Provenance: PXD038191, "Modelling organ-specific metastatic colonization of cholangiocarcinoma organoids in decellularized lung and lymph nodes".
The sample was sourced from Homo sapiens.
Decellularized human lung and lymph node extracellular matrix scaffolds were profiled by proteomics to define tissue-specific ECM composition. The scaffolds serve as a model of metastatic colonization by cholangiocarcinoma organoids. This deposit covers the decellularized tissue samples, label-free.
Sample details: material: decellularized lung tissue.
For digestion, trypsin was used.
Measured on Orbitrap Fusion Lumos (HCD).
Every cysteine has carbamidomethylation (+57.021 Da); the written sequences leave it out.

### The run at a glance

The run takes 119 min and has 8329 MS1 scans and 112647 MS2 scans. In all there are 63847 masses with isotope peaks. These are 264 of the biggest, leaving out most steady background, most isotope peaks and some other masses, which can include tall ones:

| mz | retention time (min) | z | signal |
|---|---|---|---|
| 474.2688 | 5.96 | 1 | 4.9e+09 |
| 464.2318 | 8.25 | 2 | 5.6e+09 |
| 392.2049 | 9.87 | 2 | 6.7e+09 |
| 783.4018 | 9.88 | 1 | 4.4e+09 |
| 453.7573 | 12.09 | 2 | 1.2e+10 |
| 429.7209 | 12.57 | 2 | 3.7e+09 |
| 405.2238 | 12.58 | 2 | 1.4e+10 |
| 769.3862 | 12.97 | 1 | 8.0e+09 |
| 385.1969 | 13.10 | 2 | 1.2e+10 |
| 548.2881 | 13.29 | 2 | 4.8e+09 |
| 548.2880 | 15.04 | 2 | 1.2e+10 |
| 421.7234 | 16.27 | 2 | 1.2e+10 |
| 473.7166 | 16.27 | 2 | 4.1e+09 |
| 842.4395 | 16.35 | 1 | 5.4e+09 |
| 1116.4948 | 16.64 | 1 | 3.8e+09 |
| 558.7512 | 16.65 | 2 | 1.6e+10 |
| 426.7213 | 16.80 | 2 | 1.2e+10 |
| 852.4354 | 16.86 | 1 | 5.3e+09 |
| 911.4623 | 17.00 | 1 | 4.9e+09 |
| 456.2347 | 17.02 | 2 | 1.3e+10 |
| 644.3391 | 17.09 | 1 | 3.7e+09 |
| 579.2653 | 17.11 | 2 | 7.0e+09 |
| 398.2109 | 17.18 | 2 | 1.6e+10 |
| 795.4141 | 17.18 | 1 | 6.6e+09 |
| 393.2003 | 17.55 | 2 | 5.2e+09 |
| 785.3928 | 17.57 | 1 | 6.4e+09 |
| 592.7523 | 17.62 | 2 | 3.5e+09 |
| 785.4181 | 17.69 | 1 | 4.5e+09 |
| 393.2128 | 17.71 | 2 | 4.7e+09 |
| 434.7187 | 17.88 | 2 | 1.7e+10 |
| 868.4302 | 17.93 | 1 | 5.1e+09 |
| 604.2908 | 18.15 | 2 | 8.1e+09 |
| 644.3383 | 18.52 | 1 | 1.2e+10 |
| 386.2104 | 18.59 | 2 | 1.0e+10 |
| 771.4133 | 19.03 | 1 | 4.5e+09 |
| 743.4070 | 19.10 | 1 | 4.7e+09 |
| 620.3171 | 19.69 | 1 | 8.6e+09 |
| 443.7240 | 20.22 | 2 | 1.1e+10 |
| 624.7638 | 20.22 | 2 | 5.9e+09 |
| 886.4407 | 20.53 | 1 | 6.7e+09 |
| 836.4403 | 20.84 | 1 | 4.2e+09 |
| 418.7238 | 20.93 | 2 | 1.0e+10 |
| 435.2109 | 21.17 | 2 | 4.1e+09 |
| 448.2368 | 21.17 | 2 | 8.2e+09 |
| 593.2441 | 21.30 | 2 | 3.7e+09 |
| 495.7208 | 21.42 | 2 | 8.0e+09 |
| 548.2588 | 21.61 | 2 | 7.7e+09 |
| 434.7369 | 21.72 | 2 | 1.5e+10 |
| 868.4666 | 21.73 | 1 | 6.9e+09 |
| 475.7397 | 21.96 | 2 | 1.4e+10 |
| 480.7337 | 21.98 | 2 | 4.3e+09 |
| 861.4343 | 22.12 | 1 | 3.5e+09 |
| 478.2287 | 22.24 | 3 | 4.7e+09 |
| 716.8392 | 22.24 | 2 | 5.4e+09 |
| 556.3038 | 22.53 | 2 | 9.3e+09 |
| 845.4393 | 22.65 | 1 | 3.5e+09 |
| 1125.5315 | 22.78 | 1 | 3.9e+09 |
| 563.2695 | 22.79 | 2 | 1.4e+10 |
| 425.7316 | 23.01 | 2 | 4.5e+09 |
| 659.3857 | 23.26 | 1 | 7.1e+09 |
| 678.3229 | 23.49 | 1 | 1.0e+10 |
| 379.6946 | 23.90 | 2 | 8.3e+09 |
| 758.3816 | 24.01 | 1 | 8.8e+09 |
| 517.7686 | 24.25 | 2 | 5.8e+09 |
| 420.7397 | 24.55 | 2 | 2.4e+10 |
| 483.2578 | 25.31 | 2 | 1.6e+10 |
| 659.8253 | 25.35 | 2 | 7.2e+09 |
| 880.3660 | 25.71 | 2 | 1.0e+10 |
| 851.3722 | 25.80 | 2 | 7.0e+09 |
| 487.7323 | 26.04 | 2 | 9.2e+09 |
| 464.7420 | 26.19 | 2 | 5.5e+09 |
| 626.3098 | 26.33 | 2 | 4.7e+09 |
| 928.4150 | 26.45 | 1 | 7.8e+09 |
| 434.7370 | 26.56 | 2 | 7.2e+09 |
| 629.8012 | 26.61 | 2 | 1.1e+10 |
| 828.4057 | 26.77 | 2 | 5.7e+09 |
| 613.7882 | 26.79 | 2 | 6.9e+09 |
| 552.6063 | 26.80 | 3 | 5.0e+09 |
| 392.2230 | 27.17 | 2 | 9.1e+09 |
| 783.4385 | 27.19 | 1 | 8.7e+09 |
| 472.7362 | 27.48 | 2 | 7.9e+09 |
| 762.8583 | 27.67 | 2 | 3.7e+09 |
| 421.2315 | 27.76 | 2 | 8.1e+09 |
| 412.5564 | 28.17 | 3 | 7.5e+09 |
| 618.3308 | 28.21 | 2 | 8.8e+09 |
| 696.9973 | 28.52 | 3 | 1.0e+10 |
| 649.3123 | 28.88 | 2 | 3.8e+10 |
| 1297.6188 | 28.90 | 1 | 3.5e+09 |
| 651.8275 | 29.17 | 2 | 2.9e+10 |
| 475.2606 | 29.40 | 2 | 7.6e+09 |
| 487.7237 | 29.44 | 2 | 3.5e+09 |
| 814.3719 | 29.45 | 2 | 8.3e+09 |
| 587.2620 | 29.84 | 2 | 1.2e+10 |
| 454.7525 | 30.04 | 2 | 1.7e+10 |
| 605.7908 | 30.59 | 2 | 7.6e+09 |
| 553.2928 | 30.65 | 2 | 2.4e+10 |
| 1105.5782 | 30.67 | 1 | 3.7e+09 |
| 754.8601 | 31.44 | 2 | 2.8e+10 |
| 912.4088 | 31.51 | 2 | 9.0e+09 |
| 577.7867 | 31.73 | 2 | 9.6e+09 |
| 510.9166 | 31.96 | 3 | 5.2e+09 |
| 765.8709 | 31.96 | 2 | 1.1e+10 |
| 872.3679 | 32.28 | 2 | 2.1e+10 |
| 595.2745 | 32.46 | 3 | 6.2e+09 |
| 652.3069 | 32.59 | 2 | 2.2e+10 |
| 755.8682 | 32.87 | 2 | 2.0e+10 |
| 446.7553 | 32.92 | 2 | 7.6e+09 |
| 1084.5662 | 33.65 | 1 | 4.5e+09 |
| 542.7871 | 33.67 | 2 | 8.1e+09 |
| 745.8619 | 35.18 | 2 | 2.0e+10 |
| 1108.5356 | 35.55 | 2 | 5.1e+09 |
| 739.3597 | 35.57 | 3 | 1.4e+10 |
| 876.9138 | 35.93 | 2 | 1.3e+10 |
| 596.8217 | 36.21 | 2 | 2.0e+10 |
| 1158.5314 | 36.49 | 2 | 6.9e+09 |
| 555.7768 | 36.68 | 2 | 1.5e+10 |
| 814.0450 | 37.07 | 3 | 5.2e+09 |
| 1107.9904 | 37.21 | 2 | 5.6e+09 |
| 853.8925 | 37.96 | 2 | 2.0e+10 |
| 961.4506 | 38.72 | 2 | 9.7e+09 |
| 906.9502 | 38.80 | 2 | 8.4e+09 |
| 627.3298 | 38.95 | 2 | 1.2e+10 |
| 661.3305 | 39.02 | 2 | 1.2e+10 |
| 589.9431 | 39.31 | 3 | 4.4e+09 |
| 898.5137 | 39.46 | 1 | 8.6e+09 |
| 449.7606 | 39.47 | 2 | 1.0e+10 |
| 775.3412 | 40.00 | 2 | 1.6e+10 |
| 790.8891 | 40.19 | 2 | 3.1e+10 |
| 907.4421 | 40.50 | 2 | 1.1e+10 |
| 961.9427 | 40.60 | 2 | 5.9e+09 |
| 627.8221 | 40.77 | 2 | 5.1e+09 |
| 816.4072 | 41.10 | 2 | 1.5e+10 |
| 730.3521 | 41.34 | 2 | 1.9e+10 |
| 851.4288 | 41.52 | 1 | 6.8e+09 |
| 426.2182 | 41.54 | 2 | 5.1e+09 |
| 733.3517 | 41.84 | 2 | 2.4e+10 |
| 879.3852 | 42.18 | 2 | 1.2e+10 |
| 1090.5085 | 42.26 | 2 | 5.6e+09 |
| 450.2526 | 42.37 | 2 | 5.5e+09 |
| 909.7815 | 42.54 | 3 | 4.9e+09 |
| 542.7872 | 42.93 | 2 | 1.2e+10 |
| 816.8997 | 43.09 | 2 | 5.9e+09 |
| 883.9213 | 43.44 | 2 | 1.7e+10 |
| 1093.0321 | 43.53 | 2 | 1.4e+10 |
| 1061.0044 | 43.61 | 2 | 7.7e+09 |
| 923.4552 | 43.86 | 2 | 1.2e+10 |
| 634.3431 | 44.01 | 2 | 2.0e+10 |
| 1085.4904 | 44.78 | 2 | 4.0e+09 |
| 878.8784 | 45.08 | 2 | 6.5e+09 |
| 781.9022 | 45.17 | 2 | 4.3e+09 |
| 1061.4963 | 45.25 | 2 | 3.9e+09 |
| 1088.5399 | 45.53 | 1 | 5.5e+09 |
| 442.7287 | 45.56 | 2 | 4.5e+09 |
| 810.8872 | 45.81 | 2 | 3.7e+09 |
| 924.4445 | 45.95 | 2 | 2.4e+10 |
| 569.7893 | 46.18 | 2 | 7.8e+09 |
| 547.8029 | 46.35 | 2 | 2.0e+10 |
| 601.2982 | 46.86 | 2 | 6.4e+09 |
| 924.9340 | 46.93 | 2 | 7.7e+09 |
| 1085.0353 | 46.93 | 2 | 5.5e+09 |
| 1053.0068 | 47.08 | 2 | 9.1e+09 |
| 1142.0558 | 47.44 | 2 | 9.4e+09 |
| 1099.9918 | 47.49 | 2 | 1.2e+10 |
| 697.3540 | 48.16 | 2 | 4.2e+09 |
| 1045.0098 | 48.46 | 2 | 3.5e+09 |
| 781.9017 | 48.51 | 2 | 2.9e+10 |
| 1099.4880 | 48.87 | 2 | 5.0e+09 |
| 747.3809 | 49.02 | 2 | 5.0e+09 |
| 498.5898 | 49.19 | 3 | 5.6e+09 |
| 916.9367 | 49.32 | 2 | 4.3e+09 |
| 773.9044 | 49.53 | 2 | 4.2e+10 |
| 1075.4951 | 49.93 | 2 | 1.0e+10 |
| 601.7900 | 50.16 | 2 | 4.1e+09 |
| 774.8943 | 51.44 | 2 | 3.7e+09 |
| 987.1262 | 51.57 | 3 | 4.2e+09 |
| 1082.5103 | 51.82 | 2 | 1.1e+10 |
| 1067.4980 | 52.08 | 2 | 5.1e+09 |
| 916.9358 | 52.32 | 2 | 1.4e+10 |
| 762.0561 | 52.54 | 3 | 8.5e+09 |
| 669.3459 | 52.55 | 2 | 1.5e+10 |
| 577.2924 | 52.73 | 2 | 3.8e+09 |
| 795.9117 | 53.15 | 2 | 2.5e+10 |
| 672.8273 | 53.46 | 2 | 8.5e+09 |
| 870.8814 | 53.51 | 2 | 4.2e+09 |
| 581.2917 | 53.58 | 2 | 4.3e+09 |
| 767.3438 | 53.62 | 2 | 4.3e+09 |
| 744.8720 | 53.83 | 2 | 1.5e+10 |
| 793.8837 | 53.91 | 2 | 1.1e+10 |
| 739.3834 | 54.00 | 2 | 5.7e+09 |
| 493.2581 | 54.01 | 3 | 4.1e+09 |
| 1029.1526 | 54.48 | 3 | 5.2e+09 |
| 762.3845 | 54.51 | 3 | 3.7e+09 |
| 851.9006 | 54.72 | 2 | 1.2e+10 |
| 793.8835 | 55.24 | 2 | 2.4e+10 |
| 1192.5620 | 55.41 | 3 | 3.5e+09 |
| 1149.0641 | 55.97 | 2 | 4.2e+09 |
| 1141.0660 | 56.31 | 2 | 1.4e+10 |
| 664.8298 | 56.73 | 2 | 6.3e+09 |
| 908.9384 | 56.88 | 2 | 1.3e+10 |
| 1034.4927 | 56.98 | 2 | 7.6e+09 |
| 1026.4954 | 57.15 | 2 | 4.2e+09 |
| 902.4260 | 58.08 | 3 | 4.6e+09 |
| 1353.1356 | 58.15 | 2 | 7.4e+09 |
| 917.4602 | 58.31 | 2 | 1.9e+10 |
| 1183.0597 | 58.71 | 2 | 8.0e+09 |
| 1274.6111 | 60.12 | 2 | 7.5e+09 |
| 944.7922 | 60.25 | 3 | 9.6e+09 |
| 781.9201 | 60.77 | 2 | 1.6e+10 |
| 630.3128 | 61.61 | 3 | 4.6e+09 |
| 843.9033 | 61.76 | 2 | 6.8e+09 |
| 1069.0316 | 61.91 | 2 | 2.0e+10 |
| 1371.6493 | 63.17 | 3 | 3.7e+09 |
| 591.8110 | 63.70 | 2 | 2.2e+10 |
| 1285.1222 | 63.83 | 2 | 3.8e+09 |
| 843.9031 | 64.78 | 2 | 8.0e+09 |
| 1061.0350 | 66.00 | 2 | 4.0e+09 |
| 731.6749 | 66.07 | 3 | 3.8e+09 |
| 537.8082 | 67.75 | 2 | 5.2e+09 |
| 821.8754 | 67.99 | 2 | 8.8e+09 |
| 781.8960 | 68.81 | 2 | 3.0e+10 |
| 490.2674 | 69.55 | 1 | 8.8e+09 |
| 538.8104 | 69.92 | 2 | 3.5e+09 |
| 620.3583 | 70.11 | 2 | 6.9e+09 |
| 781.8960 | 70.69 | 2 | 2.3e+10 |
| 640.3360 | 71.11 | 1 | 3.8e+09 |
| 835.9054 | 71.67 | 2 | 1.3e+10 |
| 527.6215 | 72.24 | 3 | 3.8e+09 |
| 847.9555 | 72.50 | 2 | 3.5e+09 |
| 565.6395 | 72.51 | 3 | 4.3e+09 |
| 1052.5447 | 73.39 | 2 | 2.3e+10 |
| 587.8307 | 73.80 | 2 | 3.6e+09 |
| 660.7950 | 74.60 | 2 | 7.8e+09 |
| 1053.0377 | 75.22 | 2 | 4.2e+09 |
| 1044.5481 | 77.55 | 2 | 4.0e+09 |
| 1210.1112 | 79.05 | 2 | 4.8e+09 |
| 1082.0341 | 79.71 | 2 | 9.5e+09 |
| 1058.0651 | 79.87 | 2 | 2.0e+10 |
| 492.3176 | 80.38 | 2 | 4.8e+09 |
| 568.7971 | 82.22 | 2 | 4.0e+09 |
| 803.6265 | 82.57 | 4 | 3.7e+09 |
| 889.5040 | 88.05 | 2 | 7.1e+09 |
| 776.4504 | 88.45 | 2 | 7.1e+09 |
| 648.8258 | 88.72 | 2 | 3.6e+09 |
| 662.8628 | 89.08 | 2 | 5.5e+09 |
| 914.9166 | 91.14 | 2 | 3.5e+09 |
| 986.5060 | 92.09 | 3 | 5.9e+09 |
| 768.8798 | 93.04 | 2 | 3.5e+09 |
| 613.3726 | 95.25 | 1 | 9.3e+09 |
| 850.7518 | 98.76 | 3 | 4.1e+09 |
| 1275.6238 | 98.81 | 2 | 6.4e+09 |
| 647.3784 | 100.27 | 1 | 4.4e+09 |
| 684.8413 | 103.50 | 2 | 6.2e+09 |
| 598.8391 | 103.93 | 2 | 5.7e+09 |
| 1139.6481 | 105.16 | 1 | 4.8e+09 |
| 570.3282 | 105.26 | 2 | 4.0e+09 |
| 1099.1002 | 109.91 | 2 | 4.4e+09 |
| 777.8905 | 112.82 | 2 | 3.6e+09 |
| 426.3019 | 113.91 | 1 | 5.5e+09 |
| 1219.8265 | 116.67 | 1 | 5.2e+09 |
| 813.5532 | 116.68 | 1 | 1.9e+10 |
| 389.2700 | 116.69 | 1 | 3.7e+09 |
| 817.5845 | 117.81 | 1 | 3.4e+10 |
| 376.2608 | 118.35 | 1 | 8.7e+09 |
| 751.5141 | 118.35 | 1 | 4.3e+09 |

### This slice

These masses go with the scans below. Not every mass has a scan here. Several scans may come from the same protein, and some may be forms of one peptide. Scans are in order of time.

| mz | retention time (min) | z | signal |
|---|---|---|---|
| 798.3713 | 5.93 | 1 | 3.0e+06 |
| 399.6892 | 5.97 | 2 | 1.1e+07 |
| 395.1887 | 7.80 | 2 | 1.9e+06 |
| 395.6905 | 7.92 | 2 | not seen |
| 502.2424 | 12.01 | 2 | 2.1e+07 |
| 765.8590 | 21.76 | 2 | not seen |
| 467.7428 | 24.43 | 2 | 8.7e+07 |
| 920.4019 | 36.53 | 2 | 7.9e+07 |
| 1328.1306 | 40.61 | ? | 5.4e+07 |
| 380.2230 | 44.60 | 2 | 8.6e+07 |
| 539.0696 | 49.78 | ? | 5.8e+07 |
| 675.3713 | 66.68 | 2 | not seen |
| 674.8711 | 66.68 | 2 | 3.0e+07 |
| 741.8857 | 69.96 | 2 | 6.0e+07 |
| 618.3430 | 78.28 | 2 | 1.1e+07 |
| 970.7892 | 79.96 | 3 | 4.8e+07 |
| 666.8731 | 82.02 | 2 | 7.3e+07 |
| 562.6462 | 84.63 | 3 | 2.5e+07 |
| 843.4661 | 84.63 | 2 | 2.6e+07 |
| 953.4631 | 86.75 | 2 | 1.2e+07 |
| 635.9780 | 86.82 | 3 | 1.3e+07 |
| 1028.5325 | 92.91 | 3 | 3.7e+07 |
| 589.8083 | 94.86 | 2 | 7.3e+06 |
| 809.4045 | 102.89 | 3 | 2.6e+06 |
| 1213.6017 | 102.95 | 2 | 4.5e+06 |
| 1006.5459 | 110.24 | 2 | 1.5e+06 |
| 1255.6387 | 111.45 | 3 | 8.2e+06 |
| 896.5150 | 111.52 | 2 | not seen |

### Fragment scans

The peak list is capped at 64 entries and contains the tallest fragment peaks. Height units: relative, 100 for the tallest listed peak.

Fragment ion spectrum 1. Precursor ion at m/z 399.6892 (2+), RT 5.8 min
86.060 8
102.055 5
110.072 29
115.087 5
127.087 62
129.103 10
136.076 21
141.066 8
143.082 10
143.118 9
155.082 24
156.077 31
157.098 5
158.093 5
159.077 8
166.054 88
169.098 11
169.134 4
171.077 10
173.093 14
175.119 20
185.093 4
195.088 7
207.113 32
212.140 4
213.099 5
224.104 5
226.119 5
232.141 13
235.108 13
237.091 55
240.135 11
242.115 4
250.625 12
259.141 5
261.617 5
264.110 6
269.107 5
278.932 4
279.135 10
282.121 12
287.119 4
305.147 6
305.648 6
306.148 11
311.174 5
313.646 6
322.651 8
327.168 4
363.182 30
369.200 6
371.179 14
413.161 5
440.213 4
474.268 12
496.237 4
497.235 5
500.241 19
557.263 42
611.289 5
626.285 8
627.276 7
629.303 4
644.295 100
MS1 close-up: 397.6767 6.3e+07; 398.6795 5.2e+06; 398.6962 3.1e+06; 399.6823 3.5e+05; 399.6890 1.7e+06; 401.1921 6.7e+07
Fragment matches: y1 175.119, y2 232.141, y3 363.182, y4 500.241, y4^2 250.625, y5 557.263, y5^2 279.135, y6 644.295, y6^2 322.651, y7^2 371.179, b2 155.082, b3 242.115, y1-NH3 158.093, y6-H2O 626.285, y6-H2O^2 313.646, b3-H2O 224.104, a2 127.087, int PS-CO 157.098, int PS 185.093, int GH 195.088, int SGH-H2O 264.110, int HM 269.107, int SGH 282.121, int SGHM 413.161, imm H 110.072
Peptide: GPSGHMGR
ID confidence: 99%

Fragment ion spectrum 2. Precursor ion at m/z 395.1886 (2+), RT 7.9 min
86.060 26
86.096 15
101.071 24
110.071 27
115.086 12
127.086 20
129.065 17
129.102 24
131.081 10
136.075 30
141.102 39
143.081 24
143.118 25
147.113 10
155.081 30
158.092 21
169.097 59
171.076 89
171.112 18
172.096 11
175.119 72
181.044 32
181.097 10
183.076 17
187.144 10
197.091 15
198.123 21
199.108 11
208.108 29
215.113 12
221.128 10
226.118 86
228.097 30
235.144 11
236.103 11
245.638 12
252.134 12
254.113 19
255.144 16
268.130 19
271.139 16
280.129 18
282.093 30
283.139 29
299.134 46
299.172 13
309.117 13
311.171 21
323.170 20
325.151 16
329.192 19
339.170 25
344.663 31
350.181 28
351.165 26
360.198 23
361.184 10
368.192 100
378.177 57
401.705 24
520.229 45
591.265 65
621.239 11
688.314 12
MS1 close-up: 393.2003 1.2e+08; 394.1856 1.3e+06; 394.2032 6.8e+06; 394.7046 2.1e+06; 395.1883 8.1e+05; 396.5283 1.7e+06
Fragment matches: y1 175.119, y4 360.198, y5 520.229, y6 591.265, y7 688.314, y7^2 344.663, b2 199.108, y1-NH3 158.092, y2-NH3 215.113, b2-H2O 181.097, b3-H2O 252.134, a2 171.112
Peptide: TPACAGGR
ID confidence: 99%

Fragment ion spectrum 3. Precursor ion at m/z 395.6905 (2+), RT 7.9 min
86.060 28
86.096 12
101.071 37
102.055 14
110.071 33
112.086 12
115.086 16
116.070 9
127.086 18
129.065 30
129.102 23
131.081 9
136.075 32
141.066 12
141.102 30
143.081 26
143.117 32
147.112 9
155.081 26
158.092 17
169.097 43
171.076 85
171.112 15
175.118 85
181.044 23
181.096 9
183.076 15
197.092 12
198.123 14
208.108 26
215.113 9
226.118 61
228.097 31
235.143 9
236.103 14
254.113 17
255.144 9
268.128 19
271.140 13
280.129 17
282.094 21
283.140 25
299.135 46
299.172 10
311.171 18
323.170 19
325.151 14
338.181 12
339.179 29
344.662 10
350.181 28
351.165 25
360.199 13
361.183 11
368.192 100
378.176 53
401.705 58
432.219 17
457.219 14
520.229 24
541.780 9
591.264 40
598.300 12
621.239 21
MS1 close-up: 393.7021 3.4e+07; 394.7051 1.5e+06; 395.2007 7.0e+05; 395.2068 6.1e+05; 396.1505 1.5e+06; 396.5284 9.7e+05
Fragment matches: y1 175.118, y4 360.199, y5 520.229, y6 591.264, y7^2 344.662, y1-NH3 158.092, y2-NH3 215.113, b2-H2O 181.096, a2 171.112, imm R-NH3 112.086
Peptide: TPACAGGR with an M+1 precursor
ID confidence: 90%

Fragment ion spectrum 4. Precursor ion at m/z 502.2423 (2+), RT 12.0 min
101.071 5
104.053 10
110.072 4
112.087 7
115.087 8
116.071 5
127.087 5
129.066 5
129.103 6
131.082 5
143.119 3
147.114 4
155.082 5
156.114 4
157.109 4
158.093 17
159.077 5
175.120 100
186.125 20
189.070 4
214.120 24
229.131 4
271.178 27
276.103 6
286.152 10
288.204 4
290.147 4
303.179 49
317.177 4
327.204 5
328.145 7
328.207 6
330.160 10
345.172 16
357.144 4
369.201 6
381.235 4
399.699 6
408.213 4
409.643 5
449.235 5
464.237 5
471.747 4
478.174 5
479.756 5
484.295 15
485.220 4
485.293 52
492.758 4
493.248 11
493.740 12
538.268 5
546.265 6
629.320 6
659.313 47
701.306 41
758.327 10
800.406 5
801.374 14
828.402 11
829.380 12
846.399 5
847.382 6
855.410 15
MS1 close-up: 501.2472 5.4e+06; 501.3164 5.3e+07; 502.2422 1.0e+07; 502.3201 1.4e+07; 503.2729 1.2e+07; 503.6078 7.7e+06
Fragment matches: y1 175.120, y3 303.179, y6 546.265, y7 659.313, y7^2 330.160, y8^2 408.213, b2 189.070, b3 345.172, b7 701.306, b8 758.327, y1-H2O 157.109, y1-NH3 158.093, y2-NH3 229.131, y3-NH3 286.152, y8-NH3^2 399.699, y9-NH3 855.410, b3-NH3 328.145, a3 317.177, int GA-CO 101.071, int GA 129.066, int P(ox)GAD 357.144, imm M 104.053, imm R-NH3 112.087
Peptide: MGRP(ox)GADGAR
ID confidence: 90%

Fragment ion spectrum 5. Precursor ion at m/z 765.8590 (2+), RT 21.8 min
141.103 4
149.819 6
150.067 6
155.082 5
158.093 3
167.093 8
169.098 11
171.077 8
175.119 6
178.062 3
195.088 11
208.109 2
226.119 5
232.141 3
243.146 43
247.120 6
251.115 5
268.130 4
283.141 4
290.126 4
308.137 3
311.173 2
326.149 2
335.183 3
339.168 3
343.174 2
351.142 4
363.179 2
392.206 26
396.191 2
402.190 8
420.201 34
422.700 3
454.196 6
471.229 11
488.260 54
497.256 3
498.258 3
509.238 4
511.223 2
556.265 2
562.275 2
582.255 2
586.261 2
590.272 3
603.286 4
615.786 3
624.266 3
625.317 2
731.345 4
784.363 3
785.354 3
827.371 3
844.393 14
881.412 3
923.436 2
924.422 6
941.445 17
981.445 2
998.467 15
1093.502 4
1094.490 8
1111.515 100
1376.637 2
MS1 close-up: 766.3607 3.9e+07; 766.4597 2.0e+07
Fragment matches: y1 175.119, y2 232.141, y5 488.260, y6 603.286, y8 731.345, y9 844.393, y9^2 422.700, y10 941.445, y10^2 471.229, y11 998.467, y12 1111.515, y12^2 556.265, y15 1376.637, b2 155.082, b3 226.119, b4 283.141, b5 420.201, b7 590.272, b14^2 586.261, y1-NH3 158.093, y3-NH3 343.174, y9-NH3 827.371, y10-H2O 923.436, y10-NH3 924.422, y11-NH3 981.445, y12-H2O 1093.502, y12-NH3 1094.490, y13-H2O^2 615.786, b3-H2O 208.109, b5-H2O 402.190, a5 392.206, a7 562.275, int PA-CO 141.103, int GH-CO 167.093, int PA 169.098, int P(ox)G 171.077, int GH 195.088, int HP(ox) 251.115, int P(ox)GP 268.130, int GHP(ox) 308.137, int PP(ox)GA 339.168, int PAGH 363.179, int PP(ox)GAD 454.196, int P(ox)GPP(ox)GA 509.238
Peptide: GPAGHP(ox)GPP(ox)GADGAQGR
ID confidence: 75%

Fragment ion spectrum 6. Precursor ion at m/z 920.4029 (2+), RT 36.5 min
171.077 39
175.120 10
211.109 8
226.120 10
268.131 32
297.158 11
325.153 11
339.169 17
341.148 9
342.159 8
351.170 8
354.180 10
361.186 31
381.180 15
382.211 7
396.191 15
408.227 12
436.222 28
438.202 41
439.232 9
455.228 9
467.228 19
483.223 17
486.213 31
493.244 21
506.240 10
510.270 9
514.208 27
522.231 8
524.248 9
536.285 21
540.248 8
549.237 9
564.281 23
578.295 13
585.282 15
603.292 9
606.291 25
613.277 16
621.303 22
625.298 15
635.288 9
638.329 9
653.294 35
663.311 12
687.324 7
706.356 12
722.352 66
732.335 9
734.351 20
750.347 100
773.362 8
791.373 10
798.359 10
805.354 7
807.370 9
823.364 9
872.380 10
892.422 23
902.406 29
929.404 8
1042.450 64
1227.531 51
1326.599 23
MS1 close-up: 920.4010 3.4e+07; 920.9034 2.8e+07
Fragment matches: y1 175.120, y3 361.186, y8 872.380, y9 929.404, y10 1042.450, y12 1227.531, y13 1326.599, y14^2 732.335, b5 514.208, b6 613.277, b8 798.359, a5 486.213, a6 585.282, int P(ox)GP 268.131, int GPP(ox)G 325.153, int FGH 342.159, int P(ox)GPP(ox) 381.180, int QP(ox)GP 396.191, int P(ox)GPP(ox)G 438.202
Peptide: GDFGHVGQP(ox)GPP(ox)GEDGER
ID confidence: 35%

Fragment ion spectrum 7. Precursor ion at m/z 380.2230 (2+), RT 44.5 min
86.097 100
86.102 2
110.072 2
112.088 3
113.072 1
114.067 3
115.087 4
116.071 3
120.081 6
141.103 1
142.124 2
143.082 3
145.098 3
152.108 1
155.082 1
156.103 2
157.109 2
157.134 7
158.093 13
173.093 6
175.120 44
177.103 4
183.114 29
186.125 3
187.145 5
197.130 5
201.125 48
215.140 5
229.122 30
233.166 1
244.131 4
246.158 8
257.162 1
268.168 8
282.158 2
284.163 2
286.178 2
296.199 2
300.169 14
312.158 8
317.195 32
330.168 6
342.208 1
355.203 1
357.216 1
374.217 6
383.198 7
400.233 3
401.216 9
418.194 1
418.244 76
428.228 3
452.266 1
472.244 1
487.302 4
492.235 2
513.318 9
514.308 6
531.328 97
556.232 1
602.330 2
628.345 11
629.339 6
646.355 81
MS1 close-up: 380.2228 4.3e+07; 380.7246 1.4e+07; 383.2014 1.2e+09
Fragment matches: y1 175.120, y2 246.158, y3 317.195, y4 418.244, y5 531.328, y6 646.355, b2 229.122, b3 342.208, y1-H2O 157.109, y1-NH3 158.093, y3-NH3 300.169, y4-H2O 400.233, y4-NH3 401.216, y5-H2O 513.318, y5-H2O^2 257.162, y6-H2O 628.345, a2 201.125, int AA-CO 115.087, int AA 143.082, int TA-CO 145.098, int TA-H2O 155.082, int TA 173.093, int LT-CO 187.145, int LT-H2O 197.130, int LT 215.140, int TAA 244.131, int LTA-H2O 268.168, int LTA 286.178, int N(deam)LT-H2O 312.158, int N(deam)LT 330.168, int LTAA 357.216, imm L/I 86.097, imm R-NH3 112.088
Peptide: LN(deam)LTAAR
ID confidence: 99%

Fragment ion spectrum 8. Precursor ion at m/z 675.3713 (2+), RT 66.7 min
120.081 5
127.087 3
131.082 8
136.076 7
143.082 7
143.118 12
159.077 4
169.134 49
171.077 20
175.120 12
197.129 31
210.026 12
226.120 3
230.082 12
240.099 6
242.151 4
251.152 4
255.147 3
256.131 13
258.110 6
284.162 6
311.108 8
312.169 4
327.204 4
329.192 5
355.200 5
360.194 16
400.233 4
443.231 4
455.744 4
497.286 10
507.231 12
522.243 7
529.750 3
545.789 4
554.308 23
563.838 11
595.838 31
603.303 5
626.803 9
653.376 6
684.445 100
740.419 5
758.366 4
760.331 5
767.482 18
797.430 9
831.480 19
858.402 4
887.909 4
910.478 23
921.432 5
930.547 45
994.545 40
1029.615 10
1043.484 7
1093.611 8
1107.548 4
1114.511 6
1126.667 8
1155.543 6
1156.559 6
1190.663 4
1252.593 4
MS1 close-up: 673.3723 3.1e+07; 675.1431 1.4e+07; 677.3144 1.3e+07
Fragment matches: y1 175.120, y6 684.445, y7 831.480, y8 994.545, y9 1093.611, y10 1190.663, y10^2 595.838, b2 159.077, b3 256.131, b4 355.200, y7-CH4SO 767.482, y8-CH4SO 930.547, y9-CH4SO 1029.615, y10-CH4SO 1126.667, y10-CH4SO^2 563.838, a2 131.082, a4 327.204, int PVY 360.194, int PVYM(ox) 507.231, imm Y 136.076
Peptide: SAPVYM(ox)PTVVLR with an M+1 precursor
ID confidence: 99%

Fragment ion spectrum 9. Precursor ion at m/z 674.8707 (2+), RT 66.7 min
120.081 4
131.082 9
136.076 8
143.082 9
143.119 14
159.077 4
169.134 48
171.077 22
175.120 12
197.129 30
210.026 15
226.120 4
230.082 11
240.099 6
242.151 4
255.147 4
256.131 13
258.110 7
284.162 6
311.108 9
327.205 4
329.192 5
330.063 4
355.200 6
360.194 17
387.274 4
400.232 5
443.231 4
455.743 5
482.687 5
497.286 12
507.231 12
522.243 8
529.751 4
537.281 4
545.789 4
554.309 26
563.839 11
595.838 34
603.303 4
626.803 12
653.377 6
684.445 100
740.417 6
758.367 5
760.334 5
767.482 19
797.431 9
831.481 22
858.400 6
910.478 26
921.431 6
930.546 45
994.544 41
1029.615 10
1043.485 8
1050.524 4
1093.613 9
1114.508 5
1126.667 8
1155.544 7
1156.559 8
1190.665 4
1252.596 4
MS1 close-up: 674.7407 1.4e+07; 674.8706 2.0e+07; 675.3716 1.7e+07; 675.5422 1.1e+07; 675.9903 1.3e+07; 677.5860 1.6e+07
Fragment matches: y1 175.120, y3 387.274, y6 684.445, y7 831.481, y8 994.544, y9 1093.613, y10 1190.665, y10^2 595.838, b2 159.077, b3 256.131, b4 355.200, y7-CH4SO 767.482, y8-CH4SO 930.546, y9-CH4SO 1029.615, y10-CH4SO 1126.667, y10-CH4SO^2 563.839, a2 131.082, a4 327.205, int PVY 360.194, int PVYM(ox) 507.231, imm Y 136.076
Peptide: SAPVYM(ox)PTVVLR
ID confidence: 99%

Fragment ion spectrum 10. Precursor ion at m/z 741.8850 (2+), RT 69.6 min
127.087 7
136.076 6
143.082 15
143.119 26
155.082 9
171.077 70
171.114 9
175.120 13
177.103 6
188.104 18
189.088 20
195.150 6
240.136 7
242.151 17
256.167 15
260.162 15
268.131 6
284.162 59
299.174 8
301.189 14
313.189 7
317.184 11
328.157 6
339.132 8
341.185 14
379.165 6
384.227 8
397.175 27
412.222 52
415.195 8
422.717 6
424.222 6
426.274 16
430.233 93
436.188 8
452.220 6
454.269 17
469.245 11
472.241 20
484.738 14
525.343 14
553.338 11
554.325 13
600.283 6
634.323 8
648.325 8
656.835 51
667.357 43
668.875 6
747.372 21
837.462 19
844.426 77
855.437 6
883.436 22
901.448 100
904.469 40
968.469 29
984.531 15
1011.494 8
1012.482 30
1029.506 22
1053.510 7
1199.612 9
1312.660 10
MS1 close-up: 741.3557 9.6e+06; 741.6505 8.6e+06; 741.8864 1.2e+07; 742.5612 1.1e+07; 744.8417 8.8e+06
Fragment matches: y2 260.162, y3 317.184, y4 430.233, y6 634.323, y7 747.372, y8 844.426, y8^2 422.717, y9 901.448, y10 1029.506, y12 1199.612, y13 1312.660, y13^2 656.835, b2 171.114, b3 284.162, b4 341.185, b5 454.269, y2-H2O 242.151, y3-H2O 299.174, y4-H2O 412.222, y10-NH3 1012.482, y13-NH3^2 648.325, a2 143.119, a3 256.167, a4 313.189, a5 426.274, int GP-CO 127.087, int P(ox)G-CO 143.082, int GP 155.082, int P(ox)G 171.077, int GPP(ox) 268.131, int P(ox)GLQG 469.245
Peptide: GLP(ox)GLQGPP(ox)GFP(ox)GP(ox)K
ID confidence: 75%

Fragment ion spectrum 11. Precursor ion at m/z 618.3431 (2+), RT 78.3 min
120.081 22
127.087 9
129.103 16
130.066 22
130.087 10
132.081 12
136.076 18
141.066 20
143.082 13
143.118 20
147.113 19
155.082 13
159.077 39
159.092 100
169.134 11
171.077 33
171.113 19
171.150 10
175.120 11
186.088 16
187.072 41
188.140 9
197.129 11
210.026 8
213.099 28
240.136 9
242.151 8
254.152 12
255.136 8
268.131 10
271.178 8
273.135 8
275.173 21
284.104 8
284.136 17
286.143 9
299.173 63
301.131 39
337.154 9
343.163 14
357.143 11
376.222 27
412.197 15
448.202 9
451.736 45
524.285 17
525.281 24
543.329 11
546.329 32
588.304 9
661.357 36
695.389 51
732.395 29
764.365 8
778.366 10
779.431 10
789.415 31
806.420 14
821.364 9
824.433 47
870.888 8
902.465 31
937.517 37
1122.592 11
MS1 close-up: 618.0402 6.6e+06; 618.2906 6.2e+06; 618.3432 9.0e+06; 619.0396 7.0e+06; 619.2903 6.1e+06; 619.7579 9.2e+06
Fragment matches: y2 213.099, y3 284.136, y4 412.197, y5 525.281, y7 695.389, y8 824.433, y9 937.517, y11 1122.592, b2 171.113, b3 299.173, y8-H2O 806.420, y10-H2O^2 524.285, a2 143.118, a3 271.178
Peptide: LGQLEGLLQAHG
ID confidence: 99%

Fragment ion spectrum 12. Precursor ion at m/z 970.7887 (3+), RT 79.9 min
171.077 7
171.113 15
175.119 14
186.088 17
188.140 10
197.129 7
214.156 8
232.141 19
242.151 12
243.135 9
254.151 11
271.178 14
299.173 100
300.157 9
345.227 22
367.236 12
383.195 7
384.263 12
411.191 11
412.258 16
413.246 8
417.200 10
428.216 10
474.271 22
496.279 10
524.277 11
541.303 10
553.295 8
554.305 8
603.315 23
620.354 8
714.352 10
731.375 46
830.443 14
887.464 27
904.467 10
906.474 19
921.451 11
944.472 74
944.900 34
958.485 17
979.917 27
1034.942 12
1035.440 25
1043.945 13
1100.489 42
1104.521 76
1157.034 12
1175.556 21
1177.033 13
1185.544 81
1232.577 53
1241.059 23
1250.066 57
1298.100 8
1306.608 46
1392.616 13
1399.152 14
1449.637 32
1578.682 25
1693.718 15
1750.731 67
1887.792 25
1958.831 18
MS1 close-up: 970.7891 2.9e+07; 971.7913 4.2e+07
Relative to scan 11, this peptide measures about 1674.67 Da heavier. The peaks in common include scan 11's b2 and b3. Shifted by that mass: that scan's y2 to 1887.792 (y18 here), y3 to 1958.831 (y19 here).
Fragment matches: y1 175.119, y2 232.141, y3 345.227, y4 474.271, y5 603.315, y6 731.375, y7 830.443, y8 887.464, y10 1104.521, y11 1175.556, y12 1232.577, y13 1392.616, y14 1449.637, y15 1578.682, y16 1693.718, y17 1750.731, y18 1887.792, y19 1958.831, y19^2 979.917, y20^2 1043.945, y21^2 1100.489, y22^2 1157.034, y23^2 1185.544, y24^2 1250.066, y25^2 1306.608, y27^2 1399.152, b2 171.113, b3 299.173, b4 412.258, b5 541.303, y6-NH3 714.352, y20-H2O^2 1034.942, y20-NH3^2 1035.440, y23-NH3^2 1177.033, y24-H2O^2 1241.059, y25-NH3^2 1298.100, b5-NH3 524.277, a3 271.178, a4 384.263, int GQ 186.088, int QL-CO 214.156, int QL 242.151, int LE 243.135, int LEG 300.157, int LEGL 413.246, int GQLE 428.216
Peptide: LGQLEGLLQAHGDEGCGACGGVQEELGR
ID confidence: 99%

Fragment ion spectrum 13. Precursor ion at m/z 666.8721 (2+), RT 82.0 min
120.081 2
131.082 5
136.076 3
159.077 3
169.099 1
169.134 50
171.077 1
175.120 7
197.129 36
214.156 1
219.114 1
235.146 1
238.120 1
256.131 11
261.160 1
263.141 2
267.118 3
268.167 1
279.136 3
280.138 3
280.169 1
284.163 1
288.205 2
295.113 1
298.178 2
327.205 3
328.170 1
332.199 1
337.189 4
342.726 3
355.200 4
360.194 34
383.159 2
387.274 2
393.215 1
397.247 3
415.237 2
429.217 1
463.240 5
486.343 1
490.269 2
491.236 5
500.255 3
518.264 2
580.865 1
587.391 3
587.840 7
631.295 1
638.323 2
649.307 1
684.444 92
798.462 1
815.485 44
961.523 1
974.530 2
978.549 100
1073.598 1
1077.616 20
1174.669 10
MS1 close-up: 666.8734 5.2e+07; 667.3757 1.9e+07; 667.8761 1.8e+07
Compared with scan 9, this peptide measures about 16.00 Da lighter. The peaks in common include scan 9's b2, b3, b4, y1, y3 and y6. Moved by the same mass, divided by the ion's charge: scan 9's y7 to 815.485, y8 to 978.549, y9 to 1077.616, y10 to 1174.669, y10^2 to 587.840.
Fragment matches: y1 175.120, y2 288.205, y3 387.274, y4 486.343, y5 587.391, y6 684.444, y6^2 342.726, y7 815.485, y8 978.549, y9 1077.616, y10 1174.669, y10^2 587.840, b2 159.077, b3 256.131, b4 355.200, b5 518.264, b6 649.307, y7-NH3 798.462, y8-NH3 961.523, b3-H2O 238.120, b4-H2O 337.189, b5-H2O 500.255, b6-H2O 631.295, a2 131.082, a4 327.205, a5 490.269, int AP 169.099, int PV-CO 169.134, int PV 197.129, int VY-CO 235.146, int VY 263.141, int YM-CO 267.118, int APV 268.167, int PTV-H2O 280.169, int YM 295.113, int PTV 298.178, int PVY 360.194, int PTVV 397.247, int MPTV 429.217, int PVYM 491.236, imm Y 136.076
Peptide: SAPVYMPTVVLR
ID confidence: 99%

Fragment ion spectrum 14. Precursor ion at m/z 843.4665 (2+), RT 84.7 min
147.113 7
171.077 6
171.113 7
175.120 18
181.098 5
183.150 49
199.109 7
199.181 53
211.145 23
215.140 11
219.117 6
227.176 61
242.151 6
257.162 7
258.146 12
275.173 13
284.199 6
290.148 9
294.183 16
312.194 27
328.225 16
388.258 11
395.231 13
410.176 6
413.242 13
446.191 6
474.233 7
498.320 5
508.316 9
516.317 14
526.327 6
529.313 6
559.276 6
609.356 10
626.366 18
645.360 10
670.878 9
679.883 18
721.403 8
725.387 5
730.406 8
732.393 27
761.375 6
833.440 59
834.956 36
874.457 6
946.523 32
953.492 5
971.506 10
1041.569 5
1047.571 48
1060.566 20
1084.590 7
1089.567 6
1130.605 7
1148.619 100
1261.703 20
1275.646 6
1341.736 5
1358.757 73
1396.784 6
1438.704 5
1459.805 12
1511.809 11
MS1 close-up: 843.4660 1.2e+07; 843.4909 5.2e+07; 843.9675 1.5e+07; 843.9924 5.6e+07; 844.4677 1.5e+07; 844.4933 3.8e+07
Fragment matches: y1 175.120, y2 290.148, y5 645.360, y9 1060.566, b6 626.366, b10 1041.569, b13 1396.784, b14 1511.809, precursor-NH3^2 834.956
Peptide: RLGALN(deam)SSLQLLEDR
ID confidence: 30%

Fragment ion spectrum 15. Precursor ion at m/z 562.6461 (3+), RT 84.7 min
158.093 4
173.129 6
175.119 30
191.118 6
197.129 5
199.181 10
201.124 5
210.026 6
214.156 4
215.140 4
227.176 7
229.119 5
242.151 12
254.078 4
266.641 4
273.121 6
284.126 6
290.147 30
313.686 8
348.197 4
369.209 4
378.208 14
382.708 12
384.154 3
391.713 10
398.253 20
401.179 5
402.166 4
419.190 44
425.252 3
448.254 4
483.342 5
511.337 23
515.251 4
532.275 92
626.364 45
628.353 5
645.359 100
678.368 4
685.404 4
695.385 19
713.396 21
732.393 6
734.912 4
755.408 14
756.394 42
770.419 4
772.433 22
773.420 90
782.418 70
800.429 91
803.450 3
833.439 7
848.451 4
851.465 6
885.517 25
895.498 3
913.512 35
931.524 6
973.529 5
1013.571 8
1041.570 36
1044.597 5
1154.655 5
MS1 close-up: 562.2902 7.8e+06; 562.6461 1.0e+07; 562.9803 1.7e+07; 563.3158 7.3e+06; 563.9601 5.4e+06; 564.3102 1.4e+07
Fragment matches: y1 175.119, y2 290.147, y3 419.190, y4 532.275, y4^2 266.641, y5 645.359, y6 773.420, y8 973.529, b4 398.253, b5 511.337, b6 626.364, b6^2 313.686, b7 713.396, b8 800.429, b9 913.512, b10 1041.570, b11 1154.655, y1-NH3 158.093, y2-NH3 273.121, y3-H2O 401.179, y3-NH3 402.166, y4-NH3 515.251, y6-H2O 755.408, y6-H2O^2 378.208, b4-NH3^2 191.118, b7-H2O 695.385, b7-H2O^2 348.197, b8-H2O 782.418, b8-H2O^2 391.713, b9-H2O 895.498, b9-H2O^2 448.254, a5 483.342, a7 685.404, a8 772.433, a9 885.517, a10 1013.571, int SL-CO 173.129, int LL-CO 199.181, int SL 201.124, int LQ-CO 214.156, int LL 227.176, int LN(deam) 229.119, int LQ 242.151
Peptide: RLGALN(deam)SSLQLLEDR
ID confidence: 99%

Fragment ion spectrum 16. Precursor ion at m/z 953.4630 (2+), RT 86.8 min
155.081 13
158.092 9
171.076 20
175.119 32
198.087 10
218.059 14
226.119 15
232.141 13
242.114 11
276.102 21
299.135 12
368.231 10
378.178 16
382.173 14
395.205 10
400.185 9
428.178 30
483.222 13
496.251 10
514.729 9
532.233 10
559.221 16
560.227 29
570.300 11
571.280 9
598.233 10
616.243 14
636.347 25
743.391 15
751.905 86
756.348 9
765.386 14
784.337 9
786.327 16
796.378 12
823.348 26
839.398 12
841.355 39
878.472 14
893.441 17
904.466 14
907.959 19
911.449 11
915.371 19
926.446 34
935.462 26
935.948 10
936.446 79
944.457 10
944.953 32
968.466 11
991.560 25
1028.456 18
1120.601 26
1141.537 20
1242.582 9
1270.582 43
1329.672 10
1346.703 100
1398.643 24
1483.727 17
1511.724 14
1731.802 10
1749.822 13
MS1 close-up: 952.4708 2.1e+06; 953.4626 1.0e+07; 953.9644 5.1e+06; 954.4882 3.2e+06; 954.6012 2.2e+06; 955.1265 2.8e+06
Fragment matches: y1 175.119, y2 232.141, y3 395.205, y5 636.347, y6 765.386, y7 878.472, y8 991.560, y9 1120.601, y11 1346.703, y12^2 751.905, b2 218.059, b5 560.227, b7 786.327, b8 915.371, b9 1028.456, b9^2 514.729, b10 1141.537, b10^2 571.280, b11 1270.582, b12 1398.643, b13 1511.724, b15 1731.802, y1-NH3 158.092, y3-NH3 378.178, y11-NH3 1329.672, y12-NH3^2 743.391, a5 532.233, a11 1242.582, a13 1483.727, precursor-H2O^2 944.457, precursor-NH3^2 944.953
Peptide: GCADRPEELLEQLYGR
ID confidence: 99%

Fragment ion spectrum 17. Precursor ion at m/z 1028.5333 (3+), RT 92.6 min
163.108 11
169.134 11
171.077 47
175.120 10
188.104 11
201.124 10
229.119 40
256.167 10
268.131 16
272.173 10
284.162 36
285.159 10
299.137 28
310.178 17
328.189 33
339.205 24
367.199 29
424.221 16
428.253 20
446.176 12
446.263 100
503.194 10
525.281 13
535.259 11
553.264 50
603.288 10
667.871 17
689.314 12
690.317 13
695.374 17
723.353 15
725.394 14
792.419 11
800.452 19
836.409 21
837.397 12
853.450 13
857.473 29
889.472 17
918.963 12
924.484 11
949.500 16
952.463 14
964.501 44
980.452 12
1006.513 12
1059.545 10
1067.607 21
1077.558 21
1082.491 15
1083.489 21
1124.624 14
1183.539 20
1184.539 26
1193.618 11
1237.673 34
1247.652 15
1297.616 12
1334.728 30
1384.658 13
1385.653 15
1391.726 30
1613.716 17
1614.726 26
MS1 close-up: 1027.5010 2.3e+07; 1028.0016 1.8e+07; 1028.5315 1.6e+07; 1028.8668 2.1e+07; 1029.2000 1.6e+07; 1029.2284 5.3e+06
Fragment matches: y8 800.452, y9 857.473, y11 1067.607, y12 1124.624, y13 1237.673, y14 1334.728, y14^2 667.871, y15 1391.726, y19^2 918.963, b3 284.162, b8 723.353, b9 836.409, b11 1006.513, b14 1247.652, a3 256.167, a8 695.374, int P(ox)GP 268.131, int P(ox)GPV 367.199, int P(ox)GPVG 424.221, int P(ox)GPVGE 553.264
Peptide: GIP(ox)GPVGEP(ox)GLLGAP(ox)GQM(ox)GPP(ox)GPLGP(ox)SGLP(ox)GLK
ID confidence: 35%

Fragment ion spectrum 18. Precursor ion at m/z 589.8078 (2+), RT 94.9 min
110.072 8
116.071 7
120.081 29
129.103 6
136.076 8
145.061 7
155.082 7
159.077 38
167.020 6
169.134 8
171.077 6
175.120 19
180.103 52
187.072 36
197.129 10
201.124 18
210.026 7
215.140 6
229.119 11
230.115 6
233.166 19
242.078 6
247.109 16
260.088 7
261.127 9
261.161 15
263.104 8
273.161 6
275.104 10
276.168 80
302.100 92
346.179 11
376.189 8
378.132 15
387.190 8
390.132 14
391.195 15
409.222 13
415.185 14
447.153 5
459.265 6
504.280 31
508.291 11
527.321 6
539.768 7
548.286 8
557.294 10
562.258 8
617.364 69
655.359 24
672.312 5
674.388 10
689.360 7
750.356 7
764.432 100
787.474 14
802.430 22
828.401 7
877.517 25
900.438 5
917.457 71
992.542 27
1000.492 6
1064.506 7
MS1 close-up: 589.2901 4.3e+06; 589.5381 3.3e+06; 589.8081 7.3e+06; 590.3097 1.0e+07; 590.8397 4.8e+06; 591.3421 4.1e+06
Fragment matches: y1 175.120, y2 276.168, y3 391.195, y4 504.280, y5 617.364, y6 764.432, y7 877.517, y8 992.542, b2 187.072, b3 302.100, b4 415.185, b5 562.258, a2 159.077, a4 387.190, int DL-CO 201.124, int DL 229.119, int LF-CO 233.166, int LF 261.161, int DLF 376.189, imm F 120.081
Peptide: DADLFLLDTR
ID confidence: 99%

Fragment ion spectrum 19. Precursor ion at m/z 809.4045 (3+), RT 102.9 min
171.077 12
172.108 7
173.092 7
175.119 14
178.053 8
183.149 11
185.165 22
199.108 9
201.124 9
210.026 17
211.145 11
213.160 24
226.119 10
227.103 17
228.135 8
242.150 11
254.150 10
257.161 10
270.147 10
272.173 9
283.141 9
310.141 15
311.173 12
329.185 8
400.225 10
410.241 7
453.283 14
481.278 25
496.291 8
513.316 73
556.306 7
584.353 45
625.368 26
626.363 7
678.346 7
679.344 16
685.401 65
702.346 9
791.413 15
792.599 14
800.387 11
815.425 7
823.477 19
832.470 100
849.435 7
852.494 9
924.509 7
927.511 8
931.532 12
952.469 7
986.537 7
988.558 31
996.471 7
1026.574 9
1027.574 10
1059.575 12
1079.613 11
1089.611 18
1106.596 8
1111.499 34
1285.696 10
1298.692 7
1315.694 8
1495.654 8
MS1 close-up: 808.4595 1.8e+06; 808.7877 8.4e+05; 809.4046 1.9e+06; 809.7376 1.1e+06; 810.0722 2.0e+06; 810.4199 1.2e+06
Fragment matches: y1 175.119, y5 513.316, y5^2 257.161, y6 584.353, y7 685.401, y8 832.470, y9 931.532, y10 988.558, y11 1089.611, y13 1315.694, b2 213.160, b9 996.471, b10 1111.499, b14 1495.654, y5-NH3 496.291, a2 185.165, int TA 173.092, int PL-CO 183.149, int PE-CO 199.108, int PL 211.145, int PE 227.103, int LAG 242.150, int TAP 270.147
Peptide: VLLN(deam)DGGYYDPETGVFTAPLAGR
ID confidence: 95%

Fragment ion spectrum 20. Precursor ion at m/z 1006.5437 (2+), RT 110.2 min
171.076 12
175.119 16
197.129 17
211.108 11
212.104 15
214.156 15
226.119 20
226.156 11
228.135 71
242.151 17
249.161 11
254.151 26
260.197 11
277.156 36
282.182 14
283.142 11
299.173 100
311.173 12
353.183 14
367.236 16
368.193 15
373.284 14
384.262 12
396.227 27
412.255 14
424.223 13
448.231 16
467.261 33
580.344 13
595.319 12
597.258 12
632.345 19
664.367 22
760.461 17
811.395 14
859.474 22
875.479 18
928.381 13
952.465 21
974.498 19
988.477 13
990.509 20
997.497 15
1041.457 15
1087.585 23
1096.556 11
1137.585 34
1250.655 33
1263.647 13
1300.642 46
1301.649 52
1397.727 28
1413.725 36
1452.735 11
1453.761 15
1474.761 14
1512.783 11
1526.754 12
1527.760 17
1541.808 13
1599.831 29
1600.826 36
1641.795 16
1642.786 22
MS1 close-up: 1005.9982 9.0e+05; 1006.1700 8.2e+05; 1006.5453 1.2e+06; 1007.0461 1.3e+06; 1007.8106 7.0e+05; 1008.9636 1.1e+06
Fragment matches: y2 260.197, y3 373.284, y7 760.461, y8 875.479, y9 990.509, y10 1137.585, y11 1300.642, y12 1413.725, y13 1512.783, y14 1599.831, b2 228.135, b3 299.173, b4 412.255, b2-NH3 211.108, b6-H2O 580.344, a4 384.262, int LYF 424.223, y11 M+1 1301.649, y14 M+1 1600.826
Peptide: LNAISVLYFDDSSNVILK with an M+1 precursor
ID confidence: 99%

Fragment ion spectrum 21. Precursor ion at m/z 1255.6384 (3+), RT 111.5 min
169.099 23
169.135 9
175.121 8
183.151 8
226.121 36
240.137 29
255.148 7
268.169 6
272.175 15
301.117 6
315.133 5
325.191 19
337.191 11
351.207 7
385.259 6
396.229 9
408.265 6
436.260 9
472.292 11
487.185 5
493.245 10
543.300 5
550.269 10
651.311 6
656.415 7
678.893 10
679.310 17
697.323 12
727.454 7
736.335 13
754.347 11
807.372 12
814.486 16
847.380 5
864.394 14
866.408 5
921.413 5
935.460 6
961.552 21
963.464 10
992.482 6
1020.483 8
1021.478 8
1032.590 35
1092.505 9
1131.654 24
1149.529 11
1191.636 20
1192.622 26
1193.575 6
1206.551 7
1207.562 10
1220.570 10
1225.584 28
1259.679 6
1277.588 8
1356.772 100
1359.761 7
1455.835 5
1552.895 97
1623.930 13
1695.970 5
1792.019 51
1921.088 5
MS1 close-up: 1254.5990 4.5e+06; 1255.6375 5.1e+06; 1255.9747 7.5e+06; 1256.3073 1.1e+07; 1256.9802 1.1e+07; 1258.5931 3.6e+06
Fragment matches: y1 175.121, y2 272.175, y3 385.259, y4 472.292, y6 656.415, y7 727.454, y8 814.486, y9 961.552, y10 1032.590, y11 1131.654, y13 1356.772, y13^2 678.893, y14 1455.835, y15 1552.895, y16 1623.930, y18 1792.019, b3 301.117, b5 487.185, b7 697.323, b8 754.347, b11 1021.478, y2-NH3 255.148, b7-H2O 679.310, b8-H2O 736.335, int AP 169.099, int PQ 226.121, int APA 240.137, int GPI 268.169, int GQE 315.133, int VPQ 325.191, int PAAP 337.191, int PQVA 396.229, int PAAPV 436.260, int PP(ox)GPQ 493.245, int PQVAF 543.300, int PP(ox)GPQG 550.269
Peptide: DGQEGPIGPP(ox)GPQGEQGVEGAPAAPVPQVAFSAALSLPR
ID confidence: 65%

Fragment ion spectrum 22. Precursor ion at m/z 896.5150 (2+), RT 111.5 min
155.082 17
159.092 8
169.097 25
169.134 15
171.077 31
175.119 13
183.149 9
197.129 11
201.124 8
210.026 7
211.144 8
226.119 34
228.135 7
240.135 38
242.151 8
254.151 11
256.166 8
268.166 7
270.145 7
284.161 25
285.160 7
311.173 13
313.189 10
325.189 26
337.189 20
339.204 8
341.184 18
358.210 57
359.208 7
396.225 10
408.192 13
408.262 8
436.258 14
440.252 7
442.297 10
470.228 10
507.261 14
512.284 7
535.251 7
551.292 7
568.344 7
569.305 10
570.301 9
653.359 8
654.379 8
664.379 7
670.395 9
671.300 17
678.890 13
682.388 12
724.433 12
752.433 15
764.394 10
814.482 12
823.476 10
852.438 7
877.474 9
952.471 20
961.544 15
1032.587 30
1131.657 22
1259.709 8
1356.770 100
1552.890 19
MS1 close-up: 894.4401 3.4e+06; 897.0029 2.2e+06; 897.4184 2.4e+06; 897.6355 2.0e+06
Fragment matches: y1 175.119, y8 814.482, y9 961.544, y10 1032.587, y11 1131.657, y12 1259.709, y13 1356.770, y13^2 678.890, y15 1552.890, b2 169.097, b3 240.135, b4 337.189, b5 436.258, y5-NH3 568.344, a5 408.262, int AAL 256.166, int APV 268.166, int VPQ 325.189, int AAPV 339.204, int PQVA 396.225
Peptide: PAAPVPQVAFSAALSLPR
ID confidence: 99%

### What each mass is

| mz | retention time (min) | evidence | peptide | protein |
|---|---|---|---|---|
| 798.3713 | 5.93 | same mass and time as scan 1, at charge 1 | GPSGHMGR | COL5A3 |
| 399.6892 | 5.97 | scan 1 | GPSGHMGR | COL5A3 |
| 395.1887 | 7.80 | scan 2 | TPACAGGR | IL17D |
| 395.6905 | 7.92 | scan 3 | TPACAGGR with an M+1 precursor | IL17D |
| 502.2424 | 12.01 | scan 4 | MGRP(ox)GADGAR | COL5A3 |
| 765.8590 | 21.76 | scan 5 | GPAGHP(ox)GPP(ox)GADGAQGR (uncertain) | COL5A3, if the peptide is right |
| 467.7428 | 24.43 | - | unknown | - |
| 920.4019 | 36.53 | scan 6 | GDFGHVGQP(ox)GPP(ox)GEDGER (only a guess) | COL5A3, if the peptide is right |
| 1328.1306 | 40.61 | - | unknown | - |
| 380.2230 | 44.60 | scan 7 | LN(deam)LTAAR | EMILIN1 (or a close relative) |
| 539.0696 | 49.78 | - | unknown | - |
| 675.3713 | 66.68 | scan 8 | SAPVYM(ox)PTVVLR with an M+1 precursor | IL17D |
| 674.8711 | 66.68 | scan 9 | SAPVYM(ox)PTVVLR | IL17D |
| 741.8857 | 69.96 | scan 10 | GLP(ox)GLQGPP(ox)GFP(ox)GP(ox)K (uncertain) | COL5A3, if the peptide is right |
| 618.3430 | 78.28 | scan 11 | LGQLEGLLQAHG | EMILIN1 |
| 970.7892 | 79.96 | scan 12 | LGQLEGLLQAHGDEGCGACGGVQEELGR | EMILIN1 |
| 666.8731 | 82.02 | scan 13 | SAPVYMPTVVLR | IL17D |
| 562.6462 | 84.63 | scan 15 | RLGALN(deam)SSLQLLEDR | EMILIN1 |
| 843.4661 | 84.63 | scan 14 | RLGALN(deam)SSLQLLEDR (only a guess) | EMILIN1, if the peptide is right |
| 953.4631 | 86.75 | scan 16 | GCADRPEELLEQLYGR | IL17D |
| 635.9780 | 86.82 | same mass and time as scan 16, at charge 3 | GCADRPEELLEQLYGR | IL17D |
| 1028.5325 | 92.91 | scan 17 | GIP(ox)GPVGEP(ox)GLLGAP(ox)GQM(ox)GPP(ox)GPLGP(ox)SGLP(ox)GLK (only a guess) | COL5A3, if the peptide is right |
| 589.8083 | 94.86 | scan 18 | DADLFLLDTR | BMP5 |
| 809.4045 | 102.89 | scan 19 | VLLN(deam)DGGYYDPETGVFTAPLAGR | EMILIN1 |
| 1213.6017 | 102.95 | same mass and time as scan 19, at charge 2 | VLLN(deam)DGGYYDPETGVFTAPLAGR | EMILIN1 |
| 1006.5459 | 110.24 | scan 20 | LNAISVLYFDDSSNVILK with an M+1 precursor | BMP5 (or a close relative) |
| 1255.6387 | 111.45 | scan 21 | DGQEGPIGPP(ox)GPQGEQGVEGAPAAPVPQVAFSAALSLPR (uncertain) | EMILIN1, if the peptide is right |
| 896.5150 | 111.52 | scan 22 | PAAPVPQVAFSAALSLPR | EMILIN1 |

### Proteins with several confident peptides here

- Scans 1 and 4: 2 peptides of Collagen alpha-3(V) chain (COL5A3, P25940). These scans cover residues 529-538 and 1313-1320 of its 1745 residues. Scans 5, 6, 10 and 17 may belong here too.
- Scans 2, 3, 8, 9, 13 and 16: 3 peptides of Interleukin-17D (IL17D, Q8TAD2). These scans cover residues 30-45, 133-144 and 146-153 of its 202 residues.
- Scans 7, 11, 12, 15, 19 and 22: 6 peptides of EMILIN-1 (EMILIN1, Q9Y6C2). These scans cover residues 560-594, 789-803, 864-881 and 892-914 of its 1016 residues. 1 of the peptides could also come from a close relative. Scans 14 and 21 may belong here too.
- Scans 18 and 20: 2 peptides of Bone morphogenetic protein 5 (BMP5, P22003). These scans cover residues 229-238 and 424-441 of its 454 residues. 1 of the peptides could also come from a close relative.